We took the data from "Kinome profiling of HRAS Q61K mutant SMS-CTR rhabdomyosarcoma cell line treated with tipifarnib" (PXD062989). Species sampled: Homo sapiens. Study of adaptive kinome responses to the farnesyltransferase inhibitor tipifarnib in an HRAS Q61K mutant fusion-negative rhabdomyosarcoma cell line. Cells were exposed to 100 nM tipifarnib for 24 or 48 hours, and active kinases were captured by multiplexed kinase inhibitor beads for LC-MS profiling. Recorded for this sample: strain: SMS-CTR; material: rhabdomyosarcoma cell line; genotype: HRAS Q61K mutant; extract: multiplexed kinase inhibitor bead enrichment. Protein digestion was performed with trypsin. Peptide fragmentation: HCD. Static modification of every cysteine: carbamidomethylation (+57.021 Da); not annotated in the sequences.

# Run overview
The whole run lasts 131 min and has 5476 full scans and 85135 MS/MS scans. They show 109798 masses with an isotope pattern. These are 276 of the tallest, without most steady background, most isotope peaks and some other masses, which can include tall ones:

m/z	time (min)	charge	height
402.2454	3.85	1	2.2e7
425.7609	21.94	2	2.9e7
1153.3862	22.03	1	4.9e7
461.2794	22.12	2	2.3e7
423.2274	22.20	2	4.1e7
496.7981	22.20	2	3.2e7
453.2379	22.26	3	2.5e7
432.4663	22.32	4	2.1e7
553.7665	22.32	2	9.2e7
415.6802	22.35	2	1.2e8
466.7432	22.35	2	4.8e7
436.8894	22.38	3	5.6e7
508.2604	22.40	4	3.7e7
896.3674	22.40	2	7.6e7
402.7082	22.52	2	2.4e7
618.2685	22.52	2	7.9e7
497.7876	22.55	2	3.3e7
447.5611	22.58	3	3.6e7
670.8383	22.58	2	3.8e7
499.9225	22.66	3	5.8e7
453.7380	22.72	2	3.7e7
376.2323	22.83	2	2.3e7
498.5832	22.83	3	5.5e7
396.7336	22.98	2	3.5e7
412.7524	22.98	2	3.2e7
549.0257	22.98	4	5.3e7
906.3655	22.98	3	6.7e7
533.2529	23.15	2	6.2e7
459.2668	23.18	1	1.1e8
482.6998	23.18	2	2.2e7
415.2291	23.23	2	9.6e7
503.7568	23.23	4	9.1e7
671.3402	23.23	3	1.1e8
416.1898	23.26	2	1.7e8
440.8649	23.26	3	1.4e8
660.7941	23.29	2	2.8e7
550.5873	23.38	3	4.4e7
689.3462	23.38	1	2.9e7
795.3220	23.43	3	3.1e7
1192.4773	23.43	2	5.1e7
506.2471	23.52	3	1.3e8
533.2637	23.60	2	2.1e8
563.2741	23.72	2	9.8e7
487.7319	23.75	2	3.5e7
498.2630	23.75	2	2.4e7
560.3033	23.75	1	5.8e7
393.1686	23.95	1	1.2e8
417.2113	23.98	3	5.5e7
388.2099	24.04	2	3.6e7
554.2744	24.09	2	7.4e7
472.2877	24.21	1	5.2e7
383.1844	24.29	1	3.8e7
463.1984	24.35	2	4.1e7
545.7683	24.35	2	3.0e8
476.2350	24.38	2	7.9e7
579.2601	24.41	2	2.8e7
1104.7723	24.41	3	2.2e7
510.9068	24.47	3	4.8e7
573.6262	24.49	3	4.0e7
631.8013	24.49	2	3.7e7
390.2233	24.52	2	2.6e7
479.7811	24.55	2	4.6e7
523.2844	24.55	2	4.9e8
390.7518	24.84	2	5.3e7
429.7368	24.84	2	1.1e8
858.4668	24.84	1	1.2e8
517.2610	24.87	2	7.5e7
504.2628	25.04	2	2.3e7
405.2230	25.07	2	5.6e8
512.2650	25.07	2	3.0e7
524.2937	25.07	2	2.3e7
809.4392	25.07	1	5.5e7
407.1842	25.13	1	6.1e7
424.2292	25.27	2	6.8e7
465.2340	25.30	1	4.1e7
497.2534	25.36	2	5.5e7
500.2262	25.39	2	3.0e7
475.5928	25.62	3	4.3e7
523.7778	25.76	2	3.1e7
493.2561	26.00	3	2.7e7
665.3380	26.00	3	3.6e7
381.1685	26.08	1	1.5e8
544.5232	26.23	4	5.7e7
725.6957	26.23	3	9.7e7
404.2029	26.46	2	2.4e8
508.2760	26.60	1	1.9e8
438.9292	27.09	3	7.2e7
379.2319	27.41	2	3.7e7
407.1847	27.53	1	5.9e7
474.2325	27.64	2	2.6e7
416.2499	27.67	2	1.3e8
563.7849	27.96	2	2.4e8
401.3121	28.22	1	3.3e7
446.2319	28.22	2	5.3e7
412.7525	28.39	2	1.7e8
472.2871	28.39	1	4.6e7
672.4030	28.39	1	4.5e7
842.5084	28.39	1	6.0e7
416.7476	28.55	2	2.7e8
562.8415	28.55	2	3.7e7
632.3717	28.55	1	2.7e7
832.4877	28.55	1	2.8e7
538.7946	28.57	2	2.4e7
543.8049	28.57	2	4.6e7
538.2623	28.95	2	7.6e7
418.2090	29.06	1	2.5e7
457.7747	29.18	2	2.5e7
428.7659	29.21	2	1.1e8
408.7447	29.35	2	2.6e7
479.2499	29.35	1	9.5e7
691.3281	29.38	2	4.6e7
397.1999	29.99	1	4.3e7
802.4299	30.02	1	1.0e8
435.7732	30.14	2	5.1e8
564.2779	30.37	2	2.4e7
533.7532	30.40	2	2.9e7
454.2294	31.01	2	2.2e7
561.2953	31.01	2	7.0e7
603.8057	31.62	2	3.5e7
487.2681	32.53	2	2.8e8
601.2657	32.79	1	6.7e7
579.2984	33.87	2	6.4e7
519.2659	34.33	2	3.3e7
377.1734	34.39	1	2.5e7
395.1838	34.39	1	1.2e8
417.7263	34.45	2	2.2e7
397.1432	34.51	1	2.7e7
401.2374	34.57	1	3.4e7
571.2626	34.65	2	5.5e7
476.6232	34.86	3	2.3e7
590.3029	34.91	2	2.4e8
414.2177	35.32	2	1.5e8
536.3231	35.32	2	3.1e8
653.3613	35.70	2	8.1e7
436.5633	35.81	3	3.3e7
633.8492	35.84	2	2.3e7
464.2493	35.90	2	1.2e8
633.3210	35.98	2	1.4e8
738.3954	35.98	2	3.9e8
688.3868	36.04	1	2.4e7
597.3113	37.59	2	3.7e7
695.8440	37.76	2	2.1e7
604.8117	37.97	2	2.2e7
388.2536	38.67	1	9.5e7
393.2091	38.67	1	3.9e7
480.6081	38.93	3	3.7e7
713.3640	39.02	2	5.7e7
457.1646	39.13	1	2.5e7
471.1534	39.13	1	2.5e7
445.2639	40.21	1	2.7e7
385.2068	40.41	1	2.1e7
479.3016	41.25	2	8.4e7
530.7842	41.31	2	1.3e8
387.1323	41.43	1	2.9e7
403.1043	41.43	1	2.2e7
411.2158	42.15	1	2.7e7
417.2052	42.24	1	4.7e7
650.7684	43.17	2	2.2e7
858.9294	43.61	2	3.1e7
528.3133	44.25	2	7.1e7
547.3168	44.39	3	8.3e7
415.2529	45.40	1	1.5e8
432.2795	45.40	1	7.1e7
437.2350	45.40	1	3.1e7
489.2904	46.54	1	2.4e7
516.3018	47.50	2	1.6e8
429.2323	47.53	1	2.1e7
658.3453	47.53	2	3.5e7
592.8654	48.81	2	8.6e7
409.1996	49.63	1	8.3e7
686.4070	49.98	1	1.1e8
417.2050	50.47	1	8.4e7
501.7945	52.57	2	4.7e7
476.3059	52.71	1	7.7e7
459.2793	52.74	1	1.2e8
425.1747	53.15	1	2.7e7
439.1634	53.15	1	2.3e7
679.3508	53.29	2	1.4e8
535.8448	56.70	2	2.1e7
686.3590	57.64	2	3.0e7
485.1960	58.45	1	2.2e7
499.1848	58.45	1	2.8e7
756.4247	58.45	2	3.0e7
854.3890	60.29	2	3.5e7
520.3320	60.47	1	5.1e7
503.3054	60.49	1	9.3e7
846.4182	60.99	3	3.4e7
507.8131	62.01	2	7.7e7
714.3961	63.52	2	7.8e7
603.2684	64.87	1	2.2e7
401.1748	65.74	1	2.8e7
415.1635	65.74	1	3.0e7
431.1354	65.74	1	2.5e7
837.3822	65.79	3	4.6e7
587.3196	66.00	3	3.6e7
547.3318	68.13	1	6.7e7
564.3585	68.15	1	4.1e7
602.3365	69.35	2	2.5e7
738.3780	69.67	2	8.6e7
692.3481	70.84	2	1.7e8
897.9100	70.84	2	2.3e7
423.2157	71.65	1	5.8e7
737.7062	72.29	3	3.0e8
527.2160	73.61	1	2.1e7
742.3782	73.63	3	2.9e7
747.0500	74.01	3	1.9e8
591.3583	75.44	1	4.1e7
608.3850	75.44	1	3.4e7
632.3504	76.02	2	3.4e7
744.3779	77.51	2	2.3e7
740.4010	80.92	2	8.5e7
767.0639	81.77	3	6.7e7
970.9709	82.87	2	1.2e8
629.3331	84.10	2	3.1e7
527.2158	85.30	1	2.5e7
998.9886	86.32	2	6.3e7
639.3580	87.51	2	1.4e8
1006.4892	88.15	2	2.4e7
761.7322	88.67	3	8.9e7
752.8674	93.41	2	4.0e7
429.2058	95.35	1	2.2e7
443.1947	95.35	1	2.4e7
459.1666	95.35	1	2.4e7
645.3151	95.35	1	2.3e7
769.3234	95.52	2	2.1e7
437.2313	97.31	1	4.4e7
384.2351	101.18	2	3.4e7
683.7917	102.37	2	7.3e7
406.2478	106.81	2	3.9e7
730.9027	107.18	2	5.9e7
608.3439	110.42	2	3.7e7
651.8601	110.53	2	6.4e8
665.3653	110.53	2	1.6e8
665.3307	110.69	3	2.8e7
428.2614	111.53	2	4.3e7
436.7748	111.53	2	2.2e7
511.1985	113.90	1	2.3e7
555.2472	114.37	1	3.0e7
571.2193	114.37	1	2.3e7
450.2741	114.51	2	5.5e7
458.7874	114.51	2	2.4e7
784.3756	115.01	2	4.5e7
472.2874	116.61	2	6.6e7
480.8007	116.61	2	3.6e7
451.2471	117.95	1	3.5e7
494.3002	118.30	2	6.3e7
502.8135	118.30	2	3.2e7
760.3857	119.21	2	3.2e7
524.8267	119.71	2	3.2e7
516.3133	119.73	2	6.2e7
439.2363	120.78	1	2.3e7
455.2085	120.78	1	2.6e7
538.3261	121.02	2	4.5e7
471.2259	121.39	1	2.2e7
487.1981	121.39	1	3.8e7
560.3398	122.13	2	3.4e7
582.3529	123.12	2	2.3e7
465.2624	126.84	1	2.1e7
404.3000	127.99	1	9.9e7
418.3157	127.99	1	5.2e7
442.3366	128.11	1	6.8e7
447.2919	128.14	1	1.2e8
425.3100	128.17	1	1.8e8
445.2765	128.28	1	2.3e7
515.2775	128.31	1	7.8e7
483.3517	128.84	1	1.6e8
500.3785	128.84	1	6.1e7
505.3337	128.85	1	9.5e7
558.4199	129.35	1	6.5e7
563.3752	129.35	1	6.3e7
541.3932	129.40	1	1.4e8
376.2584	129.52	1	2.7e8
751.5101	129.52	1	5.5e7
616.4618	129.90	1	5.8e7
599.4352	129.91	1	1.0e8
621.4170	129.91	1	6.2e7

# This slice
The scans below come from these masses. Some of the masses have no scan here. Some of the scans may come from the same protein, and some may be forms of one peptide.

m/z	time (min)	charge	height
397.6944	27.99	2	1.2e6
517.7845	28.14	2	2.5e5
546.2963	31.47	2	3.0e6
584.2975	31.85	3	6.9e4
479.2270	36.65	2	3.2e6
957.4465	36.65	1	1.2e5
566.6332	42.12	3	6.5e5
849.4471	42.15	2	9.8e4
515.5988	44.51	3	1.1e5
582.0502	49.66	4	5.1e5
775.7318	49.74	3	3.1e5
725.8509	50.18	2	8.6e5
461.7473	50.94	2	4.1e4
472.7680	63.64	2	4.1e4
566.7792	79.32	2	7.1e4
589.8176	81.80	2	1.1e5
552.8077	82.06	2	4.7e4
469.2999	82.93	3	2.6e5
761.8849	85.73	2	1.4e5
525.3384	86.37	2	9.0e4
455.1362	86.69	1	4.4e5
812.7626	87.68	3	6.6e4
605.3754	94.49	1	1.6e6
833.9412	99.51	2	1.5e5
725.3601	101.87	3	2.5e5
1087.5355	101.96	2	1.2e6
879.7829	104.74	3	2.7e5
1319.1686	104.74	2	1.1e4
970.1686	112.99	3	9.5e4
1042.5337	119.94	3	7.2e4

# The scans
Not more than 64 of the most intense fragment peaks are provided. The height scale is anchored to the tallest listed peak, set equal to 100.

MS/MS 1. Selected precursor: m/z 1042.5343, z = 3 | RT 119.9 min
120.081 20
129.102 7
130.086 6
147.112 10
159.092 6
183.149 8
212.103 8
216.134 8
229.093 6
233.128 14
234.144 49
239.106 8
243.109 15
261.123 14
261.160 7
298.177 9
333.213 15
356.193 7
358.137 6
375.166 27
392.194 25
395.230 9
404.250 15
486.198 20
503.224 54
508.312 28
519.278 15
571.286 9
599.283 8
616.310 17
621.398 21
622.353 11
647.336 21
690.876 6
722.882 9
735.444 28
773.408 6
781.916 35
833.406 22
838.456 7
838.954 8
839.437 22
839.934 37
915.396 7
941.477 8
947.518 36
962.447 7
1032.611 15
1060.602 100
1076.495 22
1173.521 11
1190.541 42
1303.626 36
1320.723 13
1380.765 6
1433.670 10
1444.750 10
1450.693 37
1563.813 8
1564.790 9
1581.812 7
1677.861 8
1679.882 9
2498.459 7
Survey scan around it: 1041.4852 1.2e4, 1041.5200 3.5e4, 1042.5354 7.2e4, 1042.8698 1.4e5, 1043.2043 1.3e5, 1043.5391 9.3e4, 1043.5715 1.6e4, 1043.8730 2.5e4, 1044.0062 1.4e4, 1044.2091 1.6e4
Rank 1: LPSPILNPDIPYNQLFINNEWQDAVSK
Confidence: very high, 99%
Also possible: none close
Protein: Aldehyde dehydrogenase X, mitochondrial (ALDH1B1, P30837)
Interpreted peaks:
m/z 147.112: y1
m/z 234.144: y2
m/z 333.213: y3
m/z 404.250: y4
m/z 519.278: y5
m/z 647.336: y6
m/z 833.406: y7
m/z 962.447: y8
m/z 1076.495: y9
m/z 1190.541: y10
m/z 1303.626: y11
m/z 1450.693: y12
m/z 298.177: b3
m/z 395.230: b4
m/z 508.312: b5
m/z 621.398: b6
m/z 735.444: b7
m/z 947.518: b9
m/z 1060.602: b10
m/z 1320.723: b12
m/z 129.102: y1-H2O
m/z 130.086: y1-NH3
m/z 216.134: y2-H2O
m/z 1173.521: y10-NH3
m/z 1433.670: y12-NH3
m/z 183.149: a2
m/z 1032.611: a10
m/z 212.103: internal NP
m/z 229.093: internal NN
m/z 233.128: internal PY-CO
m/z 243.109: internal NQ
m/z 261.123: internal PY
m/z 261.160: internal LF
m/z 356.193: internal NQL
m/z 358.137: internal NNE
m/z 375.166: internal PYN
m/z 503.224: internal PYNQ
m/z 616.310: internal PYNQL
m/z 622.353: internal PSPILN
m/z 120.081: F immonium
m/z 159.092: W immonium

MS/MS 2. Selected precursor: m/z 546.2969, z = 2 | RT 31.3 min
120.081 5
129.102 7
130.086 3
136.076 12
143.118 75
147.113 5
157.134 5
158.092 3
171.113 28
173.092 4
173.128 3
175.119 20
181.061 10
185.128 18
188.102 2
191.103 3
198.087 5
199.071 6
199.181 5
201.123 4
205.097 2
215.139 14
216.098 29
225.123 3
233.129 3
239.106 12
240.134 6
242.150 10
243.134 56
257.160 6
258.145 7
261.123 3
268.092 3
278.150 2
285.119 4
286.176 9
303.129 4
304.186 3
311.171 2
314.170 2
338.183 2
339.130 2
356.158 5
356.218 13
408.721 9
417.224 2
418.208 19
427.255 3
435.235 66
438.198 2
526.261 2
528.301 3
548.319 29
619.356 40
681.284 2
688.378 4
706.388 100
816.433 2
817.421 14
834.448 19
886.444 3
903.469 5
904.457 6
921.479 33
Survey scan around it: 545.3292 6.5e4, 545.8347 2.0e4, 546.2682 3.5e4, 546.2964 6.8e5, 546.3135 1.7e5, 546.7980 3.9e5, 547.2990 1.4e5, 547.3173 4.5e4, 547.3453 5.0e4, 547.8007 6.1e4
Rank 1: GLSQSALPYR
Confidence: very high, 99%
Also possible: none close
Protein: Small ribosomal subunit protein uS15 (RPS13, P62277)
Interpreted peaks:
m/z 175.119: y1
m/z 338.183: y2
m/z 435.235: y3
m/z 548.319: y4
m/z 619.356: y5
m/z 706.388: y6
m/z 834.448: y7
m/z 921.479: y8
m/z 171.113: b2
m/z 258.145: b3
m/z 158.092: y1-NH3
m/z 417.224: y3-H2O
m/z 418.208: y3-NH3
m/z 688.378: y6-H2O
m/z 816.433: y7-H2O
m/z 817.421: y7-NH3
m/z 408.721: y7-H2O^2
m/z 903.469: y8-H2O
m/z 904.457: y8-NH3
m/z 240.134: b3-H2O
m/z 526.261: b6-H2O
m/z 143.118: a2
m/z 157.134: internal AL-CO
m/z 173.128: internal LS-CO
m/z 185.128: internal AL
m/z 188.102: internal SQ-CO
m/z 198.087: internal SQ-H2O
m/z 201.123: internal LS
m/z 216.098: internal SQ
m/z 233.129: internal PY-CO
m/z 261.123: internal PY
m/z 285.119: internal SQS-H2O
m/z 303.129: internal SQS
m/z 136.076: Y immonium

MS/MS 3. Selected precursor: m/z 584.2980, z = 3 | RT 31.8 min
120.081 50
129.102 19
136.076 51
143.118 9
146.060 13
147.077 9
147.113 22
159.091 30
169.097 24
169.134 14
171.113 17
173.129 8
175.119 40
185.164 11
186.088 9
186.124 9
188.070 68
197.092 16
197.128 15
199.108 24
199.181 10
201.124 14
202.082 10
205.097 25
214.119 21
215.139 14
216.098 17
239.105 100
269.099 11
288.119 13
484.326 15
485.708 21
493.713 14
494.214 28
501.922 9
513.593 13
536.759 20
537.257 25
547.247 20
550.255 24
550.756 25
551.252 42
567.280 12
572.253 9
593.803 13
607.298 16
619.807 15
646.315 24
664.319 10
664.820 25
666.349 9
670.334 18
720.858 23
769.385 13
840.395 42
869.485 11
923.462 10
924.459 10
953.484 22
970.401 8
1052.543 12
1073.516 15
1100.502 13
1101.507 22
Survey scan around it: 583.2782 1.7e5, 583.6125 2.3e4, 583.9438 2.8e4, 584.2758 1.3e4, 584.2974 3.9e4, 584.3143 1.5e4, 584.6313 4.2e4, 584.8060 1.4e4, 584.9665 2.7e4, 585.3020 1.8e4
Rank 1: VNPTTGEVIGHVAEGDR
Confidence: very high, 99%
Also possible: none close
Protein: Aldehyde dehydrogenase X, mitochondrial (ALDH1B1, P30837)
Interpreted peaks:
m/z 175.119: y1
m/z 547.247: y5
m/z 646.315: y6
m/z 840.395: y8
m/z 953.484: y9
m/z 1052.543: y10
m/z 619.807: y12^2
m/z 670.334: y13^2
m/z 720.858: y14^2
m/z 769.385: y15^2
m/z 214.119: b2
m/z 197.092: b2-NH3
m/z 186.124: a2
m/z 288.119: internal TGE

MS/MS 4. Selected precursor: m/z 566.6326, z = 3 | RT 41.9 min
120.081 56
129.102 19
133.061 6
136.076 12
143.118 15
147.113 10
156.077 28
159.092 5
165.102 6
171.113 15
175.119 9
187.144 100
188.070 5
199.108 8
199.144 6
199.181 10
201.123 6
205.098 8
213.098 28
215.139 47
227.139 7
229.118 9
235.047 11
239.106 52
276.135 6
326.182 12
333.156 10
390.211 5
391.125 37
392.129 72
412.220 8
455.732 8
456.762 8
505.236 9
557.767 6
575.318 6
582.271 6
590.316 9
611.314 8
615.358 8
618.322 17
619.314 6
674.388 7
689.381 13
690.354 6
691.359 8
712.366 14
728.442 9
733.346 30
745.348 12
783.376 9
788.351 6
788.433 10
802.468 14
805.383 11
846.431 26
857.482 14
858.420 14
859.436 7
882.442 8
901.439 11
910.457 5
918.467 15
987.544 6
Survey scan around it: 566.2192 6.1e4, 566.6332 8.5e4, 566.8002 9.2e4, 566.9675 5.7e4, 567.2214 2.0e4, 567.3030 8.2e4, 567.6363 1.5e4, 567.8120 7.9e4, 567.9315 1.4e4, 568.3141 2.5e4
Rank 1: KTFPTVNPTTGEVIGH
Confidence: very high, 99%
Also possible: none close
Protein: Aldehyde dehydrogenase X, mitochondrial (ALDH1B1, P30837)
Interpreted peaks:
m/z 156.077: y1
m/z 213.098: y2
m/z 326.182: y3
m/z 611.314: y6
m/z 712.366: y7
m/z 910.457: y9
m/z 455.732: y9^2
m/z 575.318: b5
m/z 674.388: b6
m/z 788.433: b7
m/z 120.081: F immonium

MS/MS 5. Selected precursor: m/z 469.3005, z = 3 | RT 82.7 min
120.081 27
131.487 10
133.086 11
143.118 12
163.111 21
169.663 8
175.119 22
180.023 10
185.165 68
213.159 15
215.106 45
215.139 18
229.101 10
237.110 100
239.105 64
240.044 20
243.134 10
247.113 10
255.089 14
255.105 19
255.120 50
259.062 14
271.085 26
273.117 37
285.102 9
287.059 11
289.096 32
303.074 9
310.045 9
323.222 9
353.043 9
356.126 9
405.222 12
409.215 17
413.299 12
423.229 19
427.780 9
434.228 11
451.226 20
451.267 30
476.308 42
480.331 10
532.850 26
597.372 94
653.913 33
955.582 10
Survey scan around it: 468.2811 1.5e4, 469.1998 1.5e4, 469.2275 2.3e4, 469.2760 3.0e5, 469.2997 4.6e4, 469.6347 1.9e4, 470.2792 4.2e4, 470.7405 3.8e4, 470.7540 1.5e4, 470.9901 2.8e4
Rank 1: VIELPLRPLLSR
Confidence: very high, 99%
Also possible: none close
Protein: Serine/threonine-protein kinase ULK3 (ULK3, Q6PHR2)
Interpreted peaks:
m/z 175.119: y1
m/z 427.780: y7^2
m/z 476.308: y8^2
m/z 532.850: y9^2
m/z 597.372: y10^2
m/z 653.913: y11^2
m/z 213.159: b2
m/z 185.165: a2
m/z 480.331: internal LPLR

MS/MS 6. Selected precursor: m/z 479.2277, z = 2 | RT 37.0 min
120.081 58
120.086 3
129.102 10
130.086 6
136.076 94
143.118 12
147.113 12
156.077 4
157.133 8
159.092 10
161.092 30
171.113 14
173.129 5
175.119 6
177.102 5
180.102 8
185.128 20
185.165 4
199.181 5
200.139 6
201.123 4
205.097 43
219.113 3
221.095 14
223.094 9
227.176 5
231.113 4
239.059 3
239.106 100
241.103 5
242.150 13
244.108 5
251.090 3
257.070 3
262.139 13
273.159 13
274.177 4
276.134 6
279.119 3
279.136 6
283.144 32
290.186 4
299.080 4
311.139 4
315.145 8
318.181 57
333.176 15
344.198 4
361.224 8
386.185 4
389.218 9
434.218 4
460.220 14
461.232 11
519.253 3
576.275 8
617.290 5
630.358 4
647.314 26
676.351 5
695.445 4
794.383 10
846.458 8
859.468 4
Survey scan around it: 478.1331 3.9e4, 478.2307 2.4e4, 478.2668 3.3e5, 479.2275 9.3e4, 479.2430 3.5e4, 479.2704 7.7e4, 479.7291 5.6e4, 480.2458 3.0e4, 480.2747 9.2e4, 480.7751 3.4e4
Rank 1: YFAGWADK
Confidence: very high, 99%
Also possible: none close
Protein: Aldehyde dehydrogenase X, mitochondrial (ALDH1B1, P30837) (or a close relative)
Interpreted peaks:
m/z 147.113: y1
m/z 262.139: y2
m/z 333.176: y3
m/z 519.253: y4
m/z 576.275: y5
m/z 647.314: y6
m/z 794.383: y7
m/z 311.139: b2
m/z 129.102: y1-H2O
m/z 130.086: y1-NH3
m/z 283.144: a2
m/z 276.134: internal FAG
m/z 315.145: internal AGW
m/z 386.185: internal AGWA
m/z 120.081: F immonium
m/z 136.076: Y immonium
m/z 159.092: W immonium

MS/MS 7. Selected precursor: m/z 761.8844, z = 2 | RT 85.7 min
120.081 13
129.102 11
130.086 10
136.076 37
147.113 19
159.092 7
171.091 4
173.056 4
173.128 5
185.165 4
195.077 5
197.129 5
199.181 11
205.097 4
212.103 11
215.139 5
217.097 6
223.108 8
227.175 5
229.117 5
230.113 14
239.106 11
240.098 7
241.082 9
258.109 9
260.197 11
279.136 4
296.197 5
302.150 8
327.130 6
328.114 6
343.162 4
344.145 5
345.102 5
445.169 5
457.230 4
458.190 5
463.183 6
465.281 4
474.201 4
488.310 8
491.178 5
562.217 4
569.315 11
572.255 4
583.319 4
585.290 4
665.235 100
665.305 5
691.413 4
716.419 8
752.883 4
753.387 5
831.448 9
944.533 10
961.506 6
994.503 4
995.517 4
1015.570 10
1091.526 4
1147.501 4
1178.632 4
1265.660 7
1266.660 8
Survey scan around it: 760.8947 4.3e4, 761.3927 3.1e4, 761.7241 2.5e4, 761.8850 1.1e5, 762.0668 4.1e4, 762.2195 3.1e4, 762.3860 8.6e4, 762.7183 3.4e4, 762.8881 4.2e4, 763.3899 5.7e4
Rank 1: QESYALDLDEVIK
Confidence: very high, 99%
Also possible: none close
Protein: Aldehyde dehydrogenase X, mitochondrial (ALDH1B1, P30837)
Interpreted peaks:
m/z 147.113: y1
m/z 260.197: y2
m/z 488.310: y4
m/z 716.419: y6
m/z 831.448: y7
m/z 944.533: y8
m/z 1015.570: y9
m/z 1178.632: y10
m/z 1265.660: y11
m/z 258.109: b2
m/z 129.102: y1-H2O
m/z 130.086: y1-NH3
m/z 240.098: b2-H2O
m/z 241.082: b2-NH3
m/z 327.130: b3-H2O
m/z 328.114: b3-NH3
m/z 491.178: b4-NH3
m/z 562.217: b5-NH3
m/z 230.113: a2
m/z 752.883: precursor-H2O^2
m/z 344.145: internal DLD
m/z 457.230: internal LDLD
m/z 136.076: Y immonium
m/z 753.387: precursor-H2O^2 13C
m/z 1266.660: y11 13C

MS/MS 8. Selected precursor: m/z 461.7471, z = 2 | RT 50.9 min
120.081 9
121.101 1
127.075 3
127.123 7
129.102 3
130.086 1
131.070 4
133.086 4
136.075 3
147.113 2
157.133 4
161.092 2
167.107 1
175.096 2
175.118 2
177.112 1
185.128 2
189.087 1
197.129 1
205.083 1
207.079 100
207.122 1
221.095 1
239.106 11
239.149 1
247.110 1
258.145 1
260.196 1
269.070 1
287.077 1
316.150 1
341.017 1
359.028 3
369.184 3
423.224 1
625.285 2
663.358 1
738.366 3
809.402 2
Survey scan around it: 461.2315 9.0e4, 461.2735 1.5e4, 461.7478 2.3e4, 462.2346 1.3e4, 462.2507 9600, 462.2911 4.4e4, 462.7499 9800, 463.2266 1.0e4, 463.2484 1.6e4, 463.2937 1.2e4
Rank 1: LALSDFEK
Confidence: high, 90%
Also possible: none close
Protein: Kinetochore-associated protein 1 (KNTC1, P50748)
Interpreted peaks:
m/z 147.113: y1
m/z 423.224: y3
m/z 625.285: y5
m/z 738.366: y6
m/z 809.402: y7
m/z 185.128: b2
m/z 129.102: y1-H2O
m/z 130.086: y1-NH3
m/z 258.145: y2-H2O
m/z 157.133: a2
m/z 120.081: F immonium

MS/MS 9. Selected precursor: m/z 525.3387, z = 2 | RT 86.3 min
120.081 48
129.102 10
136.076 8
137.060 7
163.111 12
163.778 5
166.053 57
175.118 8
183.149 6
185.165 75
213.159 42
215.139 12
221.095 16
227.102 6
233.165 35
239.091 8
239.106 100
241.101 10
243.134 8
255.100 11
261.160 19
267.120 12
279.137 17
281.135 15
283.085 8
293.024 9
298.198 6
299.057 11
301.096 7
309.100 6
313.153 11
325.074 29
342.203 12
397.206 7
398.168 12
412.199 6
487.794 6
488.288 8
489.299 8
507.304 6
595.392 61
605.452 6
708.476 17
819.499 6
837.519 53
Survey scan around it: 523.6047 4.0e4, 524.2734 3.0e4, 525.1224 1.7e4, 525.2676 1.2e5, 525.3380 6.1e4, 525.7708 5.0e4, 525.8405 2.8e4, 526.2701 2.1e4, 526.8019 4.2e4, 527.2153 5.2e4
Rank 1: VIELPLRPL
Confidence: low, 55%
Also possible: none close
Protein: Serine/threonine-protein kinase ULK3 (ULK3, Q6PHR2), if the peptide is right
Interpreted peaks:
m/z 595.392: y5
m/z 298.198: y5^2
m/z 708.476: y6
m/z 837.519: y7
m/z 213.159: b2
m/z 342.203: b3
m/z 819.499: y7-H2O
m/z 185.165: a2

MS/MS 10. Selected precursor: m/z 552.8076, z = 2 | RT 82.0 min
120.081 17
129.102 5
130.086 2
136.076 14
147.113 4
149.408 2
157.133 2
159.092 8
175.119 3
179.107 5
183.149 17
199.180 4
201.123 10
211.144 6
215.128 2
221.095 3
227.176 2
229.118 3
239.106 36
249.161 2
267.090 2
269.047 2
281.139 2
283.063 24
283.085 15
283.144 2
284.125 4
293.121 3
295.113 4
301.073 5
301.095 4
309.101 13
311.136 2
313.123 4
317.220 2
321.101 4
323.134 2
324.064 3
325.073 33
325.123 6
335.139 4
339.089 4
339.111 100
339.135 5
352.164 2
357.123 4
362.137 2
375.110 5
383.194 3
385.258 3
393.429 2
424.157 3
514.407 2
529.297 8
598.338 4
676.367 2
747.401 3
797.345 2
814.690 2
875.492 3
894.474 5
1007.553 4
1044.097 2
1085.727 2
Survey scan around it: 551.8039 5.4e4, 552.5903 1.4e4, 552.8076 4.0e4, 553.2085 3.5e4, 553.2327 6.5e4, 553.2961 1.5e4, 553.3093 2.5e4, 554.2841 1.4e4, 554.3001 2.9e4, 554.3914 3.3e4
Rank 1: PLFAFPDAVK
Confidence: high, 95%
Also possible: none close
Protein: Mitogen-activated protein kinase kinase kinase 6 (MAP3K6, O95382)
Interpreted peaks:
m/z 147.113: y1
m/z 317.220: y3
m/z 529.297: y5
m/z 676.367: y6
m/z 747.401: y7
m/z 894.474: y8
m/z 1007.553: y9
m/z 211.144: b2
m/z 129.102: y1-H2O
m/z 130.086: y1-NH3
m/z 183.149: a2
m/z 120.081: F immonium

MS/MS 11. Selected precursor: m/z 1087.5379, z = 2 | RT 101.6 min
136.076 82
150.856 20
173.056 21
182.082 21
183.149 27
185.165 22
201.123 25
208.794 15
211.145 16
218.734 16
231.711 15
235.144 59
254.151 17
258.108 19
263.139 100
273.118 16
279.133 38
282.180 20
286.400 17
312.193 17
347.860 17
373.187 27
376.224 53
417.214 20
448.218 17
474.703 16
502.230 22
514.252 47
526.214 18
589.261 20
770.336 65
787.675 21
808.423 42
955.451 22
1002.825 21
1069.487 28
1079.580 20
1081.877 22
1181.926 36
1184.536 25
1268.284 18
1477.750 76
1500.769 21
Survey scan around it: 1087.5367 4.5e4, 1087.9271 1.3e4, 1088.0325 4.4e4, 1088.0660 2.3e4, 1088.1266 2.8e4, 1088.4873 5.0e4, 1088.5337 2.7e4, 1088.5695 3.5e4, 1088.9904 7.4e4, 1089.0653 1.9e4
Rank 1: VYLASLETLDNGKPFQESY
Confidence: high, 90%
Also possible: none close
Protein: Aldehyde dehydrogenase X, mitochondrial (ALDH1B1, P30837)
Interpreted peaks:
m/z 182.082: y1
m/z 526.214: y4
m/z 770.336: y6
m/z 955.451: y8
m/z 1069.487: y9
m/z 263.139: b2
m/z 376.224: b3
m/z 235.144: a2
m/z 373.187: internal PFQ
m/z 502.230: internal PFQE
m/z 589.261: internal PFQES
m/z 136.076: Y immonium

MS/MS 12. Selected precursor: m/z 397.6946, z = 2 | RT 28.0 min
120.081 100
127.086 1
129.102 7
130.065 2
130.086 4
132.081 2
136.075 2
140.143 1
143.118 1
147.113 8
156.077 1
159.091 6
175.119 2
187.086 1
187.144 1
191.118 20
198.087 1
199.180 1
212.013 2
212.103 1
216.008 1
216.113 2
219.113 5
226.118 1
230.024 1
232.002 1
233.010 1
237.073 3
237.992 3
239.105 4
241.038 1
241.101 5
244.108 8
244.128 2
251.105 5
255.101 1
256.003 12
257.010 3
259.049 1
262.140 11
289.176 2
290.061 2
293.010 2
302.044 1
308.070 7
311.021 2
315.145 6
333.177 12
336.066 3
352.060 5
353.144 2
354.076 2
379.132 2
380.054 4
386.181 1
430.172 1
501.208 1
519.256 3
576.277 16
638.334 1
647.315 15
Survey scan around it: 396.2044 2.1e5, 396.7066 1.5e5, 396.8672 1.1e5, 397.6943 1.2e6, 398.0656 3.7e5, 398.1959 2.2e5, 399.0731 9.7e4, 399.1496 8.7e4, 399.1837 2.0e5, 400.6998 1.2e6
Relative to scan 6, the neutral mass is about 163.07 Da lighter. The peaks in common include scan 6's y1, y2, y3, y4, y5 and y6.
Rank 1: FAGWADK
Confidence: very high, 99%
Also possible: none close
Protein: Aldehyde dehydrogenase X, mitochondrial (ALDH1B1, P30837) (or a close relative)
Interpreted peaks:
m/z 147.113: y1
m/z 262.140: y2
m/z 333.177: y3
m/z 519.256: y4
m/z 576.277: y5
m/z 647.315: y6
m/z 219.113: b2
m/z 129.102: y1-H2O
m/z 130.086: y1-NH3
m/z 244.128: y2-H2O
m/z 191.118: a2
m/z 216.113: internal GW-CO
m/z 244.108: internal GW
m/z 315.145: internal AGW
m/z 386.181: internal AGWA
m/z 430.172: internal GWAD
m/z 120.081: F immonium
m/z 159.091: W immonium

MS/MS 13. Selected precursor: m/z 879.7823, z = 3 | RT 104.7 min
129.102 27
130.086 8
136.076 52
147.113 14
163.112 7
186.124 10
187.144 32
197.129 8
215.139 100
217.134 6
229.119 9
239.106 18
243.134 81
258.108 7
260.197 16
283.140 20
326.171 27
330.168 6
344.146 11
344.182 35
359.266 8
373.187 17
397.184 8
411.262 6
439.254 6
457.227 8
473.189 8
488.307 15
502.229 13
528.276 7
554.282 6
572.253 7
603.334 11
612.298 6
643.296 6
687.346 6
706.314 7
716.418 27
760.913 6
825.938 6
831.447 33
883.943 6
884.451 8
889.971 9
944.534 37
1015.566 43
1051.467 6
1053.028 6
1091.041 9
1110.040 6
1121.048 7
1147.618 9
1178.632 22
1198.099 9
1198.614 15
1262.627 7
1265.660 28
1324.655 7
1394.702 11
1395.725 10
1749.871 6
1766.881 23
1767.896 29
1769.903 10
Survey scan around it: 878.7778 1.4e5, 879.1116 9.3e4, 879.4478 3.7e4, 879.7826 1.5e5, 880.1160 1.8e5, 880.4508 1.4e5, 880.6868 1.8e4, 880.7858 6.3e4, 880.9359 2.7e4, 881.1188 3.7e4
Against scan 7, this peptide measures about 1114.57 Da heavier. The peaks in common include scan 7's y2, y4, y6, y7, y8, y9, y10 and y11.
Rank 1: LETLDNGKPFQESYALDLDEVIK
Confidence: very high, 99%
Also possible: none close
Protein: Aldehyde dehydrogenase X, mitochondrial (ALDH1B1, P30837)
Interpreted peaks:
m/z 147.113: y1
m/z 260.197: y2
m/z 359.266: y3
m/z 488.307: y4
m/z 603.334: y5
m/z 716.418: y6
m/z 831.447: y7
m/z 944.534: y8
m/z 1015.566: y9
m/z 1178.632: y10
m/z 1265.660: y11
m/z 1394.702: y12
m/z 1766.881: y15
m/z 883.943: y15^2
m/z 1091.041: y19^2
m/z 1198.099: y21^2
m/z 1262.627: y22^2
m/z 243.134: b2
m/z 344.182: b3
m/z 129.102: y1-H2O
m/z 130.086: y1-NH3
m/z 1749.871: y15-NH3
m/z 326.171: b3-H2O
m/z 439.254: b4-H2O
m/z 554.282: b5-H2O
m/z 215.139: a2
m/z 186.124: internal GK
m/z 229.119: internal LD
m/z 258.108: internal QE
m/z 330.168: internal TLD
m/z 344.146: internal DLD
m/z 373.187: internal PFQ
m/z 457.227: internal LDLD
m/z 473.189: internal DLDE
m/z 502.229: internal PFQE
m/z 136.076: Y immonium
m/z 884.451: y15^2 13C
m/z 1767.896: y15 13C

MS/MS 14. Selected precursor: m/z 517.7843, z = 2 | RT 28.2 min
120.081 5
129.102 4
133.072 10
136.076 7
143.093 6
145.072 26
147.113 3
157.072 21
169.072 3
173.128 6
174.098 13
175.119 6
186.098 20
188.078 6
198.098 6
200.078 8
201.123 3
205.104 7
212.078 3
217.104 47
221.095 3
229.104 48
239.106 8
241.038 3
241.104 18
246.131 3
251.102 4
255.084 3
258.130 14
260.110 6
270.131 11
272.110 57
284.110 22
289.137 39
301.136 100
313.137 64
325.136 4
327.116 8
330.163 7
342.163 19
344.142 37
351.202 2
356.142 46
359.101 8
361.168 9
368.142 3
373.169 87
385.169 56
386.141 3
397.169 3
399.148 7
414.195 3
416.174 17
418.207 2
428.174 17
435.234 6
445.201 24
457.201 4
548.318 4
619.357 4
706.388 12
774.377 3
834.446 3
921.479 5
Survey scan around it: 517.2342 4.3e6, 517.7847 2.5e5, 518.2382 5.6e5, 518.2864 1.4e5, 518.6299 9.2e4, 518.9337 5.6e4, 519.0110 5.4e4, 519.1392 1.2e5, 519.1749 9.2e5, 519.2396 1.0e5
Relative to scan 2, this peptide measures about 57.03 Da lighter. Shared peaks include that scan's y1, y3, y4, y5, y6, y7 and y8. Moved by the same mass: scan 2's b3 to 201.123 (b2 here).
Rank 1: LSQSALPYR
Confidence: high, 90%
Also possible: none close
Protein: Small ribosomal subunit protein uS15 (RPS13, P62277)
Interpreted peaks:
m/z 175.119: y1
m/z 435.234: y3
m/z 548.318: y4
m/z 619.357: y5
m/z 706.388: y6
m/z 834.446: y7
m/z 921.479: y8
m/z 201.123: b2
m/z 418.207: y3-NH3
m/z 173.128: a2
m/z 136.076: Y immonium

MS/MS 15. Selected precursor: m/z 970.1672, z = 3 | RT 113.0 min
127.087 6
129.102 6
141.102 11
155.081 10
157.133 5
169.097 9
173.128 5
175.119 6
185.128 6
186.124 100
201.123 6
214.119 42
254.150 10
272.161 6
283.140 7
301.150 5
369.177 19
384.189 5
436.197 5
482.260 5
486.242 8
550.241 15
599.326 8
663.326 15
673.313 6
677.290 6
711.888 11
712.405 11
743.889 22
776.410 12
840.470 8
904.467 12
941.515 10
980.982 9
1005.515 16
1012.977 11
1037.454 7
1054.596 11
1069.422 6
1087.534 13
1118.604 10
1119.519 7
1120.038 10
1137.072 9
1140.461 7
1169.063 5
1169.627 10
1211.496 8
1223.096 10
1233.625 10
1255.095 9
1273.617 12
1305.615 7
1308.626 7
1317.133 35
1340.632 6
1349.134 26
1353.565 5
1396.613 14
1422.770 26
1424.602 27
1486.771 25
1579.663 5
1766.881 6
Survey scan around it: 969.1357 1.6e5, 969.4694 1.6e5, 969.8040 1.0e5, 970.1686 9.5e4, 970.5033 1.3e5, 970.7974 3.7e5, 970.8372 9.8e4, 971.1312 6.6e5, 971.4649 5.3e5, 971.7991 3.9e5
Rank 1: LASLETLDNGKPFQESYALDLDEVIK
Confidence: low, 60%
Also possible: none close
Protein: Aldehyde dehydrogenase X, mitochondrial (ALDH1B1, P30837), if the peptide is right
Interpreted peaks:
m/z 1766.881: y15
m/z 185.128: b2
m/z 272.161: b3
m/z 129.102: y1-H2O
m/z 254.150: b3-H2O
m/z 157.133: a2

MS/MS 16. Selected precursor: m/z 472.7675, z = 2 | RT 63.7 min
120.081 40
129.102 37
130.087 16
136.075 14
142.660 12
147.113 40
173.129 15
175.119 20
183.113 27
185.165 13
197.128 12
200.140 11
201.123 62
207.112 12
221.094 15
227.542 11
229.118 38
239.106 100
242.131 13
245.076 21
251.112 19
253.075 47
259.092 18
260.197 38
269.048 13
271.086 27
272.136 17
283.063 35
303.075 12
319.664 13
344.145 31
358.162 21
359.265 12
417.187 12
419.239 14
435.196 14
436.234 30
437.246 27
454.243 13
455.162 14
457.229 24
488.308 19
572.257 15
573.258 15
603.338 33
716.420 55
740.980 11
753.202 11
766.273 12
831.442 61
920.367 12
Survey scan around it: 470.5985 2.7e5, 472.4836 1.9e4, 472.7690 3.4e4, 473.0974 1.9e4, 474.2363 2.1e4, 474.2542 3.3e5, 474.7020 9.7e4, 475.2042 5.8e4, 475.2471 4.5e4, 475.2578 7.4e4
Compared with scan 7, this peptide measures about 578.23 Da lighter. Shared peaks include that scan's y1, y2, y4, y6 and y7.
Rank 1: LDLDEVIK
Confidence: very high, 99%
Also possible: none close
Protein: Aldehyde dehydrogenase X, mitochondrial (ALDH1B1, P30837)
Interpreted peaks:
m/z 147.113: y1
m/z 260.197: y2
m/z 359.265: y3
m/z 488.308: y4
m/z 603.338: y5
m/z 716.420: y6
m/z 831.442: y7
m/z 229.118: b2
m/z 457.229: b4
m/z 129.102: y1-H2O
m/z 130.087: y1-NH3
m/z 201.123: a2
m/z 344.145: internal DLD
m/z 358.162: internal LDE

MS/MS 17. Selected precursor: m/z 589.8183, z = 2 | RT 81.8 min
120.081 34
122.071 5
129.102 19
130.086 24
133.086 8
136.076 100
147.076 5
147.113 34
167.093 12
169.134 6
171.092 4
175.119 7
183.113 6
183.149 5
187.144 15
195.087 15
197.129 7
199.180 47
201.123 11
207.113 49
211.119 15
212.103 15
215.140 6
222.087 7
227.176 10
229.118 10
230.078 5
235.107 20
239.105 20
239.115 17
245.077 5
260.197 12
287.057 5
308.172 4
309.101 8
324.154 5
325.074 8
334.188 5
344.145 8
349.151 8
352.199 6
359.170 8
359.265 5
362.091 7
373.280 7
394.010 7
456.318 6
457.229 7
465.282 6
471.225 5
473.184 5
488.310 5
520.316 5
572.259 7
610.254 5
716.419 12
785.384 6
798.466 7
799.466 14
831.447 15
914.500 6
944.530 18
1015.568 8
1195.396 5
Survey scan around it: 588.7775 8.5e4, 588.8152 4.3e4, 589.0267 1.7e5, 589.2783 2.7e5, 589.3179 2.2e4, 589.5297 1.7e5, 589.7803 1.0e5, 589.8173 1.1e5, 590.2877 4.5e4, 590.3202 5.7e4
Compared with scan 16, this peptide measures about 234.10 Da heavier. Shared peaks include that scan's y1, y2, y3, y4, y6 and y7.
Rank 1: YALDLDEVIK
Confidence: very high, 99%
Also possible: none close
Protein: Aldehyde dehydrogenase X, mitochondrial (ALDH1B1, P30837)
Interpreted peaks:
m/z 147.113: y1
m/z 260.197: y2
m/z 359.265: y3
m/z 488.310: y4
m/z 716.419: y6
m/z 831.447: y7
m/z 944.530: y8
m/z 1015.568: y9
m/z 235.107: b2
m/z 129.102: y1-H2O
m/z 130.086: y1-NH3
m/z 207.113: a2
m/z 344.145: internal DLD
m/z 457.229: internal LDLD
m/z 136.076: Y immonium

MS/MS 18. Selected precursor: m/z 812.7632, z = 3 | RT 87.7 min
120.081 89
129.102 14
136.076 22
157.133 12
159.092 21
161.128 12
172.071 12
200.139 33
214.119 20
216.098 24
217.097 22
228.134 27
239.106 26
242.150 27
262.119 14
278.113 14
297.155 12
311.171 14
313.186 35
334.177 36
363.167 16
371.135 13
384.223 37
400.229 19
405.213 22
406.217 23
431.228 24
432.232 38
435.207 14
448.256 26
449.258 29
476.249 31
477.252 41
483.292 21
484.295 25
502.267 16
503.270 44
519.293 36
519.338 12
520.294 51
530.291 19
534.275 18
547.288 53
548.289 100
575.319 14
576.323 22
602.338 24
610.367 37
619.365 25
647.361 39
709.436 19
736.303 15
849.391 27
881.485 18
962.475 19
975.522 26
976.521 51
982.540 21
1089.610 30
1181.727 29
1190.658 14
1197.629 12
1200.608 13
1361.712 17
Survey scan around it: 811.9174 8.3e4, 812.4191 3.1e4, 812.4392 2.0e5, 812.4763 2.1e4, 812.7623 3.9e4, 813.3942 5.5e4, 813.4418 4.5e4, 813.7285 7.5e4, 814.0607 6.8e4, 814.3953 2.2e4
Rank 1: TSQELPAQTGLLSQTGDVPLPAGR
Confidence: high, 85%
Also possible: none close
Protein: Uncharacterized protein FLJ45252 (Q6ZSR9)
Interpreted peaks:
m/z 400.229: y4
m/z 610.367: y6
m/z 709.436: y7
m/z 881.485: y9
m/z 982.540: y10
m/z 1197.629: y12
m/z 432.232: y9-H2O^2
m/z 547.288: y11-NH3^2

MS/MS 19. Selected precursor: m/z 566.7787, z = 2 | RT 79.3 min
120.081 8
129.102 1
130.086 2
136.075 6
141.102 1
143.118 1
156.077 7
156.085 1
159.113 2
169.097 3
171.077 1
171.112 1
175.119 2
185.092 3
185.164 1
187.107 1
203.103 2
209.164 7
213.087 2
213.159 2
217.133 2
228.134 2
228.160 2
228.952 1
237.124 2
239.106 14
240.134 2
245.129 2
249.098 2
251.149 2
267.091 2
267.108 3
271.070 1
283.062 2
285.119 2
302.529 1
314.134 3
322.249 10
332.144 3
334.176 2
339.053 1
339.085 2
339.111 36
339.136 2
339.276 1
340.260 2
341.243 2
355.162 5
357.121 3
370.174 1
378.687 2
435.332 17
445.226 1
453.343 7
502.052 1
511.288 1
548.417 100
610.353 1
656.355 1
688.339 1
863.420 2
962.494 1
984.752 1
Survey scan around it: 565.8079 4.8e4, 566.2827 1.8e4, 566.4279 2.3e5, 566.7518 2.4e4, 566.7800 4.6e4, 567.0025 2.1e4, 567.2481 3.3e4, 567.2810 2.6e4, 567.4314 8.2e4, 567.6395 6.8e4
Rank 1: TTELPAADPFA
Confidence: moderate, 65%
Also possible: none close
Protein: Uncharacterized protein FLJ45252 (Q6ZSR9), if the peptide is right
Interpreted peaks:
m/z 237.124: y2
m/z 334.176: y3
m/z 688.339: y7
m/z 203.103: b2
m/z 332.144: b3
m/z 445.226: b4
m/z 185.092: b2-H2O
m/z 314.134: b3-H2O
m/z 120.081: F immonium

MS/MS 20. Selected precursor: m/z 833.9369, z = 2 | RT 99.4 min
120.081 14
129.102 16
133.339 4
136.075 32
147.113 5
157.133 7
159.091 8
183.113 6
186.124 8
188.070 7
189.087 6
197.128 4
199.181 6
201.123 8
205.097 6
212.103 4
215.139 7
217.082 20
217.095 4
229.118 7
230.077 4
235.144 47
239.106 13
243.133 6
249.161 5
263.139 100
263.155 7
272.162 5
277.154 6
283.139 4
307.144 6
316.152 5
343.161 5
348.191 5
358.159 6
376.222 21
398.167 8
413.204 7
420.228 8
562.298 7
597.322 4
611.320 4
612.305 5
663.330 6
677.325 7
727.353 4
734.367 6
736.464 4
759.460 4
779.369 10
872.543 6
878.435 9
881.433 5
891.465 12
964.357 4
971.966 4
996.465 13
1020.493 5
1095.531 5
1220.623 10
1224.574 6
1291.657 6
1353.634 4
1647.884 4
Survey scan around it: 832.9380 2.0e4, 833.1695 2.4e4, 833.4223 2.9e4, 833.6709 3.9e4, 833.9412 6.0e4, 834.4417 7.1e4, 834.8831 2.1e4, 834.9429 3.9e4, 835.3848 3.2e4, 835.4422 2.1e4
Against scan 11, the neutral mass is about 507.20 Da lighter. The peaks in common include scan 11's b2 and b3. Shifted by that mass: that scan's y9 to 562.298 (y5 here).
Rank 1: VYLASLETLDNGKPF
Confidence: very high, 99%
Also possible: none close
Protein: Aldehyde dehydrogenase X, mitochondrial (ALDH1B1, P30837)
Interpreted peaks:
m/z 562.298: y5
m/z 677.325: y6
m/z 891.465: y8
m/z 1020.493: y9
m/z 1220.623: y11
m/z 1291.657: y12
m/z 263.139: b2
m/z 376.222: b3
m/z 235.144: a2
m/z 183.113: internal SL-H2O
m/z 186.124: internal GK
m/z 197.128: internal TL-H2O
m/z 201.123: internal SL
m/z 215.139: internal TL
m/z 229.118: internal LD
m/z 230.077: internal DN
m/z 243.133: internal LE
m/z 249.161: internal YL-CO
m/z 272.162: internal LAS
m/z 277.154: internal YL
m/z 343.161: internal LDN
m/z 348.191: internal YLA
m/z 120.081: F immonium
m/z 136.075: Y immonium

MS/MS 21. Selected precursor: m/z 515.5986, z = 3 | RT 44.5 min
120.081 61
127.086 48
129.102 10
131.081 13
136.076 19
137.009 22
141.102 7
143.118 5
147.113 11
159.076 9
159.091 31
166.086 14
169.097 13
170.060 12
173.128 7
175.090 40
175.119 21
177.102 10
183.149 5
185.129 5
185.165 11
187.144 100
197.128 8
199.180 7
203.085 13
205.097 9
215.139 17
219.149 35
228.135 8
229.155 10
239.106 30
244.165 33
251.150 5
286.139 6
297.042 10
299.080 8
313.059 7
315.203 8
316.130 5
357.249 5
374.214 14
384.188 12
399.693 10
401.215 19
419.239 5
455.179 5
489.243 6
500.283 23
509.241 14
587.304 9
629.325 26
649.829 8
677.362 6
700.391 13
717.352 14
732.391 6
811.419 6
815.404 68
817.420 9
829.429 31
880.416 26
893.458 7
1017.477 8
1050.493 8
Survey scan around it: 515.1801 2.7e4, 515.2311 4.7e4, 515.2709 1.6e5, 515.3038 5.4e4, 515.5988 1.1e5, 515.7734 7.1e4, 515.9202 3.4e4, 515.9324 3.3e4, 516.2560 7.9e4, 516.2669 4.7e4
Rank 1: FVPALHYEVDAQR
Confidence: high, 95%
Also possible: none close
Protein: Serine/threonine-protein kinase ULK3 (ULK3, Q6PHR2)
Interpreted peaks:
m/z 175.119: y1
m/z 374.214: y3
m/z 489.243: y4
m/z 717.352: y6
m/z 880.416: y7
m/z 1017.477: y8
m/z 509.241: y8^2
m/z 649.829: y11^2
m/z 219.149: a2
m/z 286.139: internal VDA
m/z 419.239: internal PALH
m/z 120.081: F immonium
m/z 136.076: Y immonium

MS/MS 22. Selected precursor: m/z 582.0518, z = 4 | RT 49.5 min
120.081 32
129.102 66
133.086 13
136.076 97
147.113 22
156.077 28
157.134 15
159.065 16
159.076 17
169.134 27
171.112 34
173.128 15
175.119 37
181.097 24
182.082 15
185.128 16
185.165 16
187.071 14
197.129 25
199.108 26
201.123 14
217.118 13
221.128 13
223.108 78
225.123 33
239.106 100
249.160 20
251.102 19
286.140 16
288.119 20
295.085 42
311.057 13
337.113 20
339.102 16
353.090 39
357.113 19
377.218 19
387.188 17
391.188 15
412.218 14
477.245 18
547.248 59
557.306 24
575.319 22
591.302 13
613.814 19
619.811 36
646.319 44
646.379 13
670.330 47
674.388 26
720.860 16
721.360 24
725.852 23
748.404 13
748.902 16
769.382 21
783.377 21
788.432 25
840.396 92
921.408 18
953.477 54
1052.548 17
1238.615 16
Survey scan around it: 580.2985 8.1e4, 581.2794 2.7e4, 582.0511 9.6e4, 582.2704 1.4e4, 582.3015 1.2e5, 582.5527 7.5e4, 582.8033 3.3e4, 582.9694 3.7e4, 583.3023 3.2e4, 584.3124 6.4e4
Relative to scan 3, this peptide measures about 574.31 Da heavier. Shared peaks include scan 3's y6, y8, y9, y10, y12^2, y13^2, y14^2 and y15^2. Shifted by that mass: that scan's b2 to 788.432 (b7 here).
Rank 1: KTFPTVNPTTGEVIGHVAEGDR
Confidence: very high, 99%
Also possible: none close
Protein: Aldehyde dehydrogenase X, mitochondrial (ALDH1B1, P30837)
Interpreted peaks:
m/z 175.119: y1
m/z 547.248: y5
m/z 646.319: y6
m/z 783.377: y7
m/z 840.396: y8
m/z 953.477: y9
m/z 477.245: y9^2
m/z 1052.548: y10
m/z 591.302: y11^2
m/z 1238.615: y12
m/z 619.811: y12^2
m/z 670.330: y13^2
m/z 720.860: y14^2
m/z 769.382: y15^2
m/z 377.218: b3
m/z 575.319: b5
m/z 674.388: b6
m/z 788.432: b7
m/z 557.306: b5-H2O
m/z 286.140: internal GEV
m/z 288.119: internal TGE
m/z 387.188: internal TGEV
m/z 412.218: internal PTVN
m/z 120.081: F immonium
m/z 721.360: y14^2 13C

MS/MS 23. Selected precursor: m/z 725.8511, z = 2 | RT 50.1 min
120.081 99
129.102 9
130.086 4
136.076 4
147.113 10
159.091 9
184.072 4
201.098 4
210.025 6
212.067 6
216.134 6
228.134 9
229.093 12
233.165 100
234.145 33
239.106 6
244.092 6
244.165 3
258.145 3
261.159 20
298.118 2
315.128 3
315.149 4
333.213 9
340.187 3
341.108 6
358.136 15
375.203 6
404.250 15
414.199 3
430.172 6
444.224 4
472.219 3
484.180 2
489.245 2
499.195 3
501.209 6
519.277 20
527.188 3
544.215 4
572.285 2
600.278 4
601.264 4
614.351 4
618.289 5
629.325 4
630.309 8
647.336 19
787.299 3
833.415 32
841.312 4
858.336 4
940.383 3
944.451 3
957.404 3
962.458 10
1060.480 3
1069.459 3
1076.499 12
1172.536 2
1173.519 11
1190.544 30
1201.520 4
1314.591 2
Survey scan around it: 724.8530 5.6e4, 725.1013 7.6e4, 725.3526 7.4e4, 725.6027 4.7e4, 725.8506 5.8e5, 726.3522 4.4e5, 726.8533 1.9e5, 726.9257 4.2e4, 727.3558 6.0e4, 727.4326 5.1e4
Relative to scan 1, this peptide measures about 1674.89 Da lighter. Recurring here: that scan's y3, y4, y5, y6, y7, y8, y9 and y10.
Rank 1: FINNEWQDAVSK
Confidence: very high, 99%
Also possible: none close
Protein: Aldehyde dehydrogenase X, mitochondrial (ALDH1B1, P30837)
Interpreted peaks:
m/z 147.113: y1
m/z 234.145: y2
m/z 333.213: y3
m/z 404.250: y4
m/z 519.277: y5
m/z 647.336: y6
m/z 833.415: y7
m/z 962.458: y8
m/z 1076.499: y9
m/z 1190.544: y10
m/z 261.159: b2
m/z 375.203: b3
m/z 489.245: b4
m/z 618.289: b5
m/z 129.102: y1-H2O
m/z 130.086: y1-NH3
m/z 216.134: y2-H2O
m/z 629.325: y6-H2O
m/z 630.309: y6-NH3
m/z 944.451: y8-H2O
m/z 1172.536: y10-H2O
m/z 1173.519: y10-NH3
m/z 472.219: b4-NH3
m/z 600.278: b5-H2O
m/z 601.264: b5-NH3
m/z 233.165: a2
m/z 201.098: internal NN-CO
m/z 228.134: internal IN
m/z 229.093: internal NN
m/z 244.092: internal NE
m/z 258.145: internal AVS
m/z 315.128: internal QDA
m/z 358.136: internal NNE
m/z 414.199: internal QDAV
m/z 430.172: internal NEW
m/z 501.209: internal WQDA
m/z 544.215: internal NNEW
m/z 120.081: F immonium
m/z 159.091: W immonium

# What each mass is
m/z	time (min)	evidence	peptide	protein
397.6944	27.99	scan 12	FAGWADK	ALDH1B1 (or a close relative)
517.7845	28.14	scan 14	LSQSALPYR	RPS13
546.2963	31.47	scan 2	GLSQSALPYR	RPS13
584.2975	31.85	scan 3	VNPTTGEVIGHVAEGDR	ALDH1B1
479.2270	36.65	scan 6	YFAGWADK	ALDH1B1 (or a close relative)
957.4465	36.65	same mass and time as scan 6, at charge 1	YFAGWADK	ALDH1B1 (or a close relative)
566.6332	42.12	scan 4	KTFPTVNPTTGEVIGH	ALDH1B1
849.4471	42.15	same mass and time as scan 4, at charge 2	KTFPTVNPTTGEVIGH	ALDH1B1
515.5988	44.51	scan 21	FVPALHYEVDAQR	ULK3
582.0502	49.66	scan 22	KTFPTVNPTTGEVIGHVAEGDR	ALDH1B1
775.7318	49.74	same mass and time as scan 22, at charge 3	KTFPTVNPTTGEVIGHVAEGDR	ALDH1B1
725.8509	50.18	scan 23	FINNEWQDAVSK	ALDH1B1
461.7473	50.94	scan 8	LALSDFEK	KNTC1
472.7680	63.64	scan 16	LDLDEVIK	ALDH1B1
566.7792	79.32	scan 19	TTELPAADPFA (uncertain)	Uncharacterized protein FLJ45252 (Q6ZSR9), if the peptide is right
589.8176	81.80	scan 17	YALDLDEVIK	ALDH1B1
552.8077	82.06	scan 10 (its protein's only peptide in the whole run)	PLFAFPDAVK	MAP3K6 (rests on one peptide)
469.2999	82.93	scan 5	VIELPLRPLLSR	ULK3
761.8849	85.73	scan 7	QESYALDLDEVIK	ALDH1B1
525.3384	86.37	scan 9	VIELPLRPL (uncertain)	ULK3, if the peptide is right
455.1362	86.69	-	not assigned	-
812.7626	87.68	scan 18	TSQELPAQTGLLSQTGDVPLPAGR	Uncharacterized protein FLJ45252 (Q6ZSR9)
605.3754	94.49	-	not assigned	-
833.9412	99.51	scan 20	VYLASLETLDNGKPF	ALDH1B1
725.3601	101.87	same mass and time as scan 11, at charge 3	VYLASLETLDNGKPFQESY	ALDH1B1
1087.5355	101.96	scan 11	VYLASLETLDNGKPFQESY	ALDH1B1
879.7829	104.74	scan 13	LETLDNGKPFQESYALDLDEVIK	ALDH1B1
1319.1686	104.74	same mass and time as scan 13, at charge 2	LETLDNGKPFQESYALDLDEVIK	ALDH1B1
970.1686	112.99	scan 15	LASLETLDNGKPFQESYALDLDEVIK (uncertain)	ALDH1B1, if the peptide is right
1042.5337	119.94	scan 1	LPSPILNPDIPYNQLFINNEWQDAVSK	ALDH1B1

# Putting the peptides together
- Scans 1, 3, 4, 6, 7, 11, 12, 13, 16, 17, 20, 22 and 23: 13 peptides of Aldehyde dehydrogenase X, mitochondrial (ALDH1B1, P30837). These scans cover residues 25-73, 117-144 and 148-155 of its 517 residues. 2 of the peptides could also come from a close relative. Scan 15 may belong here too.
- Scans 2 and 14: 2 peptides of Small ribosomal subunit protein uS15 (RPS13, P62277). These scans cover residues 10-19 of its 151 residues.
- Scans 5 and 21: 2 peptides of Serine/threonine-protein kinase ULK3 (ULK3, Q6PHR2). These scans cover residues 230-241 and 314-326 of its 472 residues. Scan 9 may belong here too.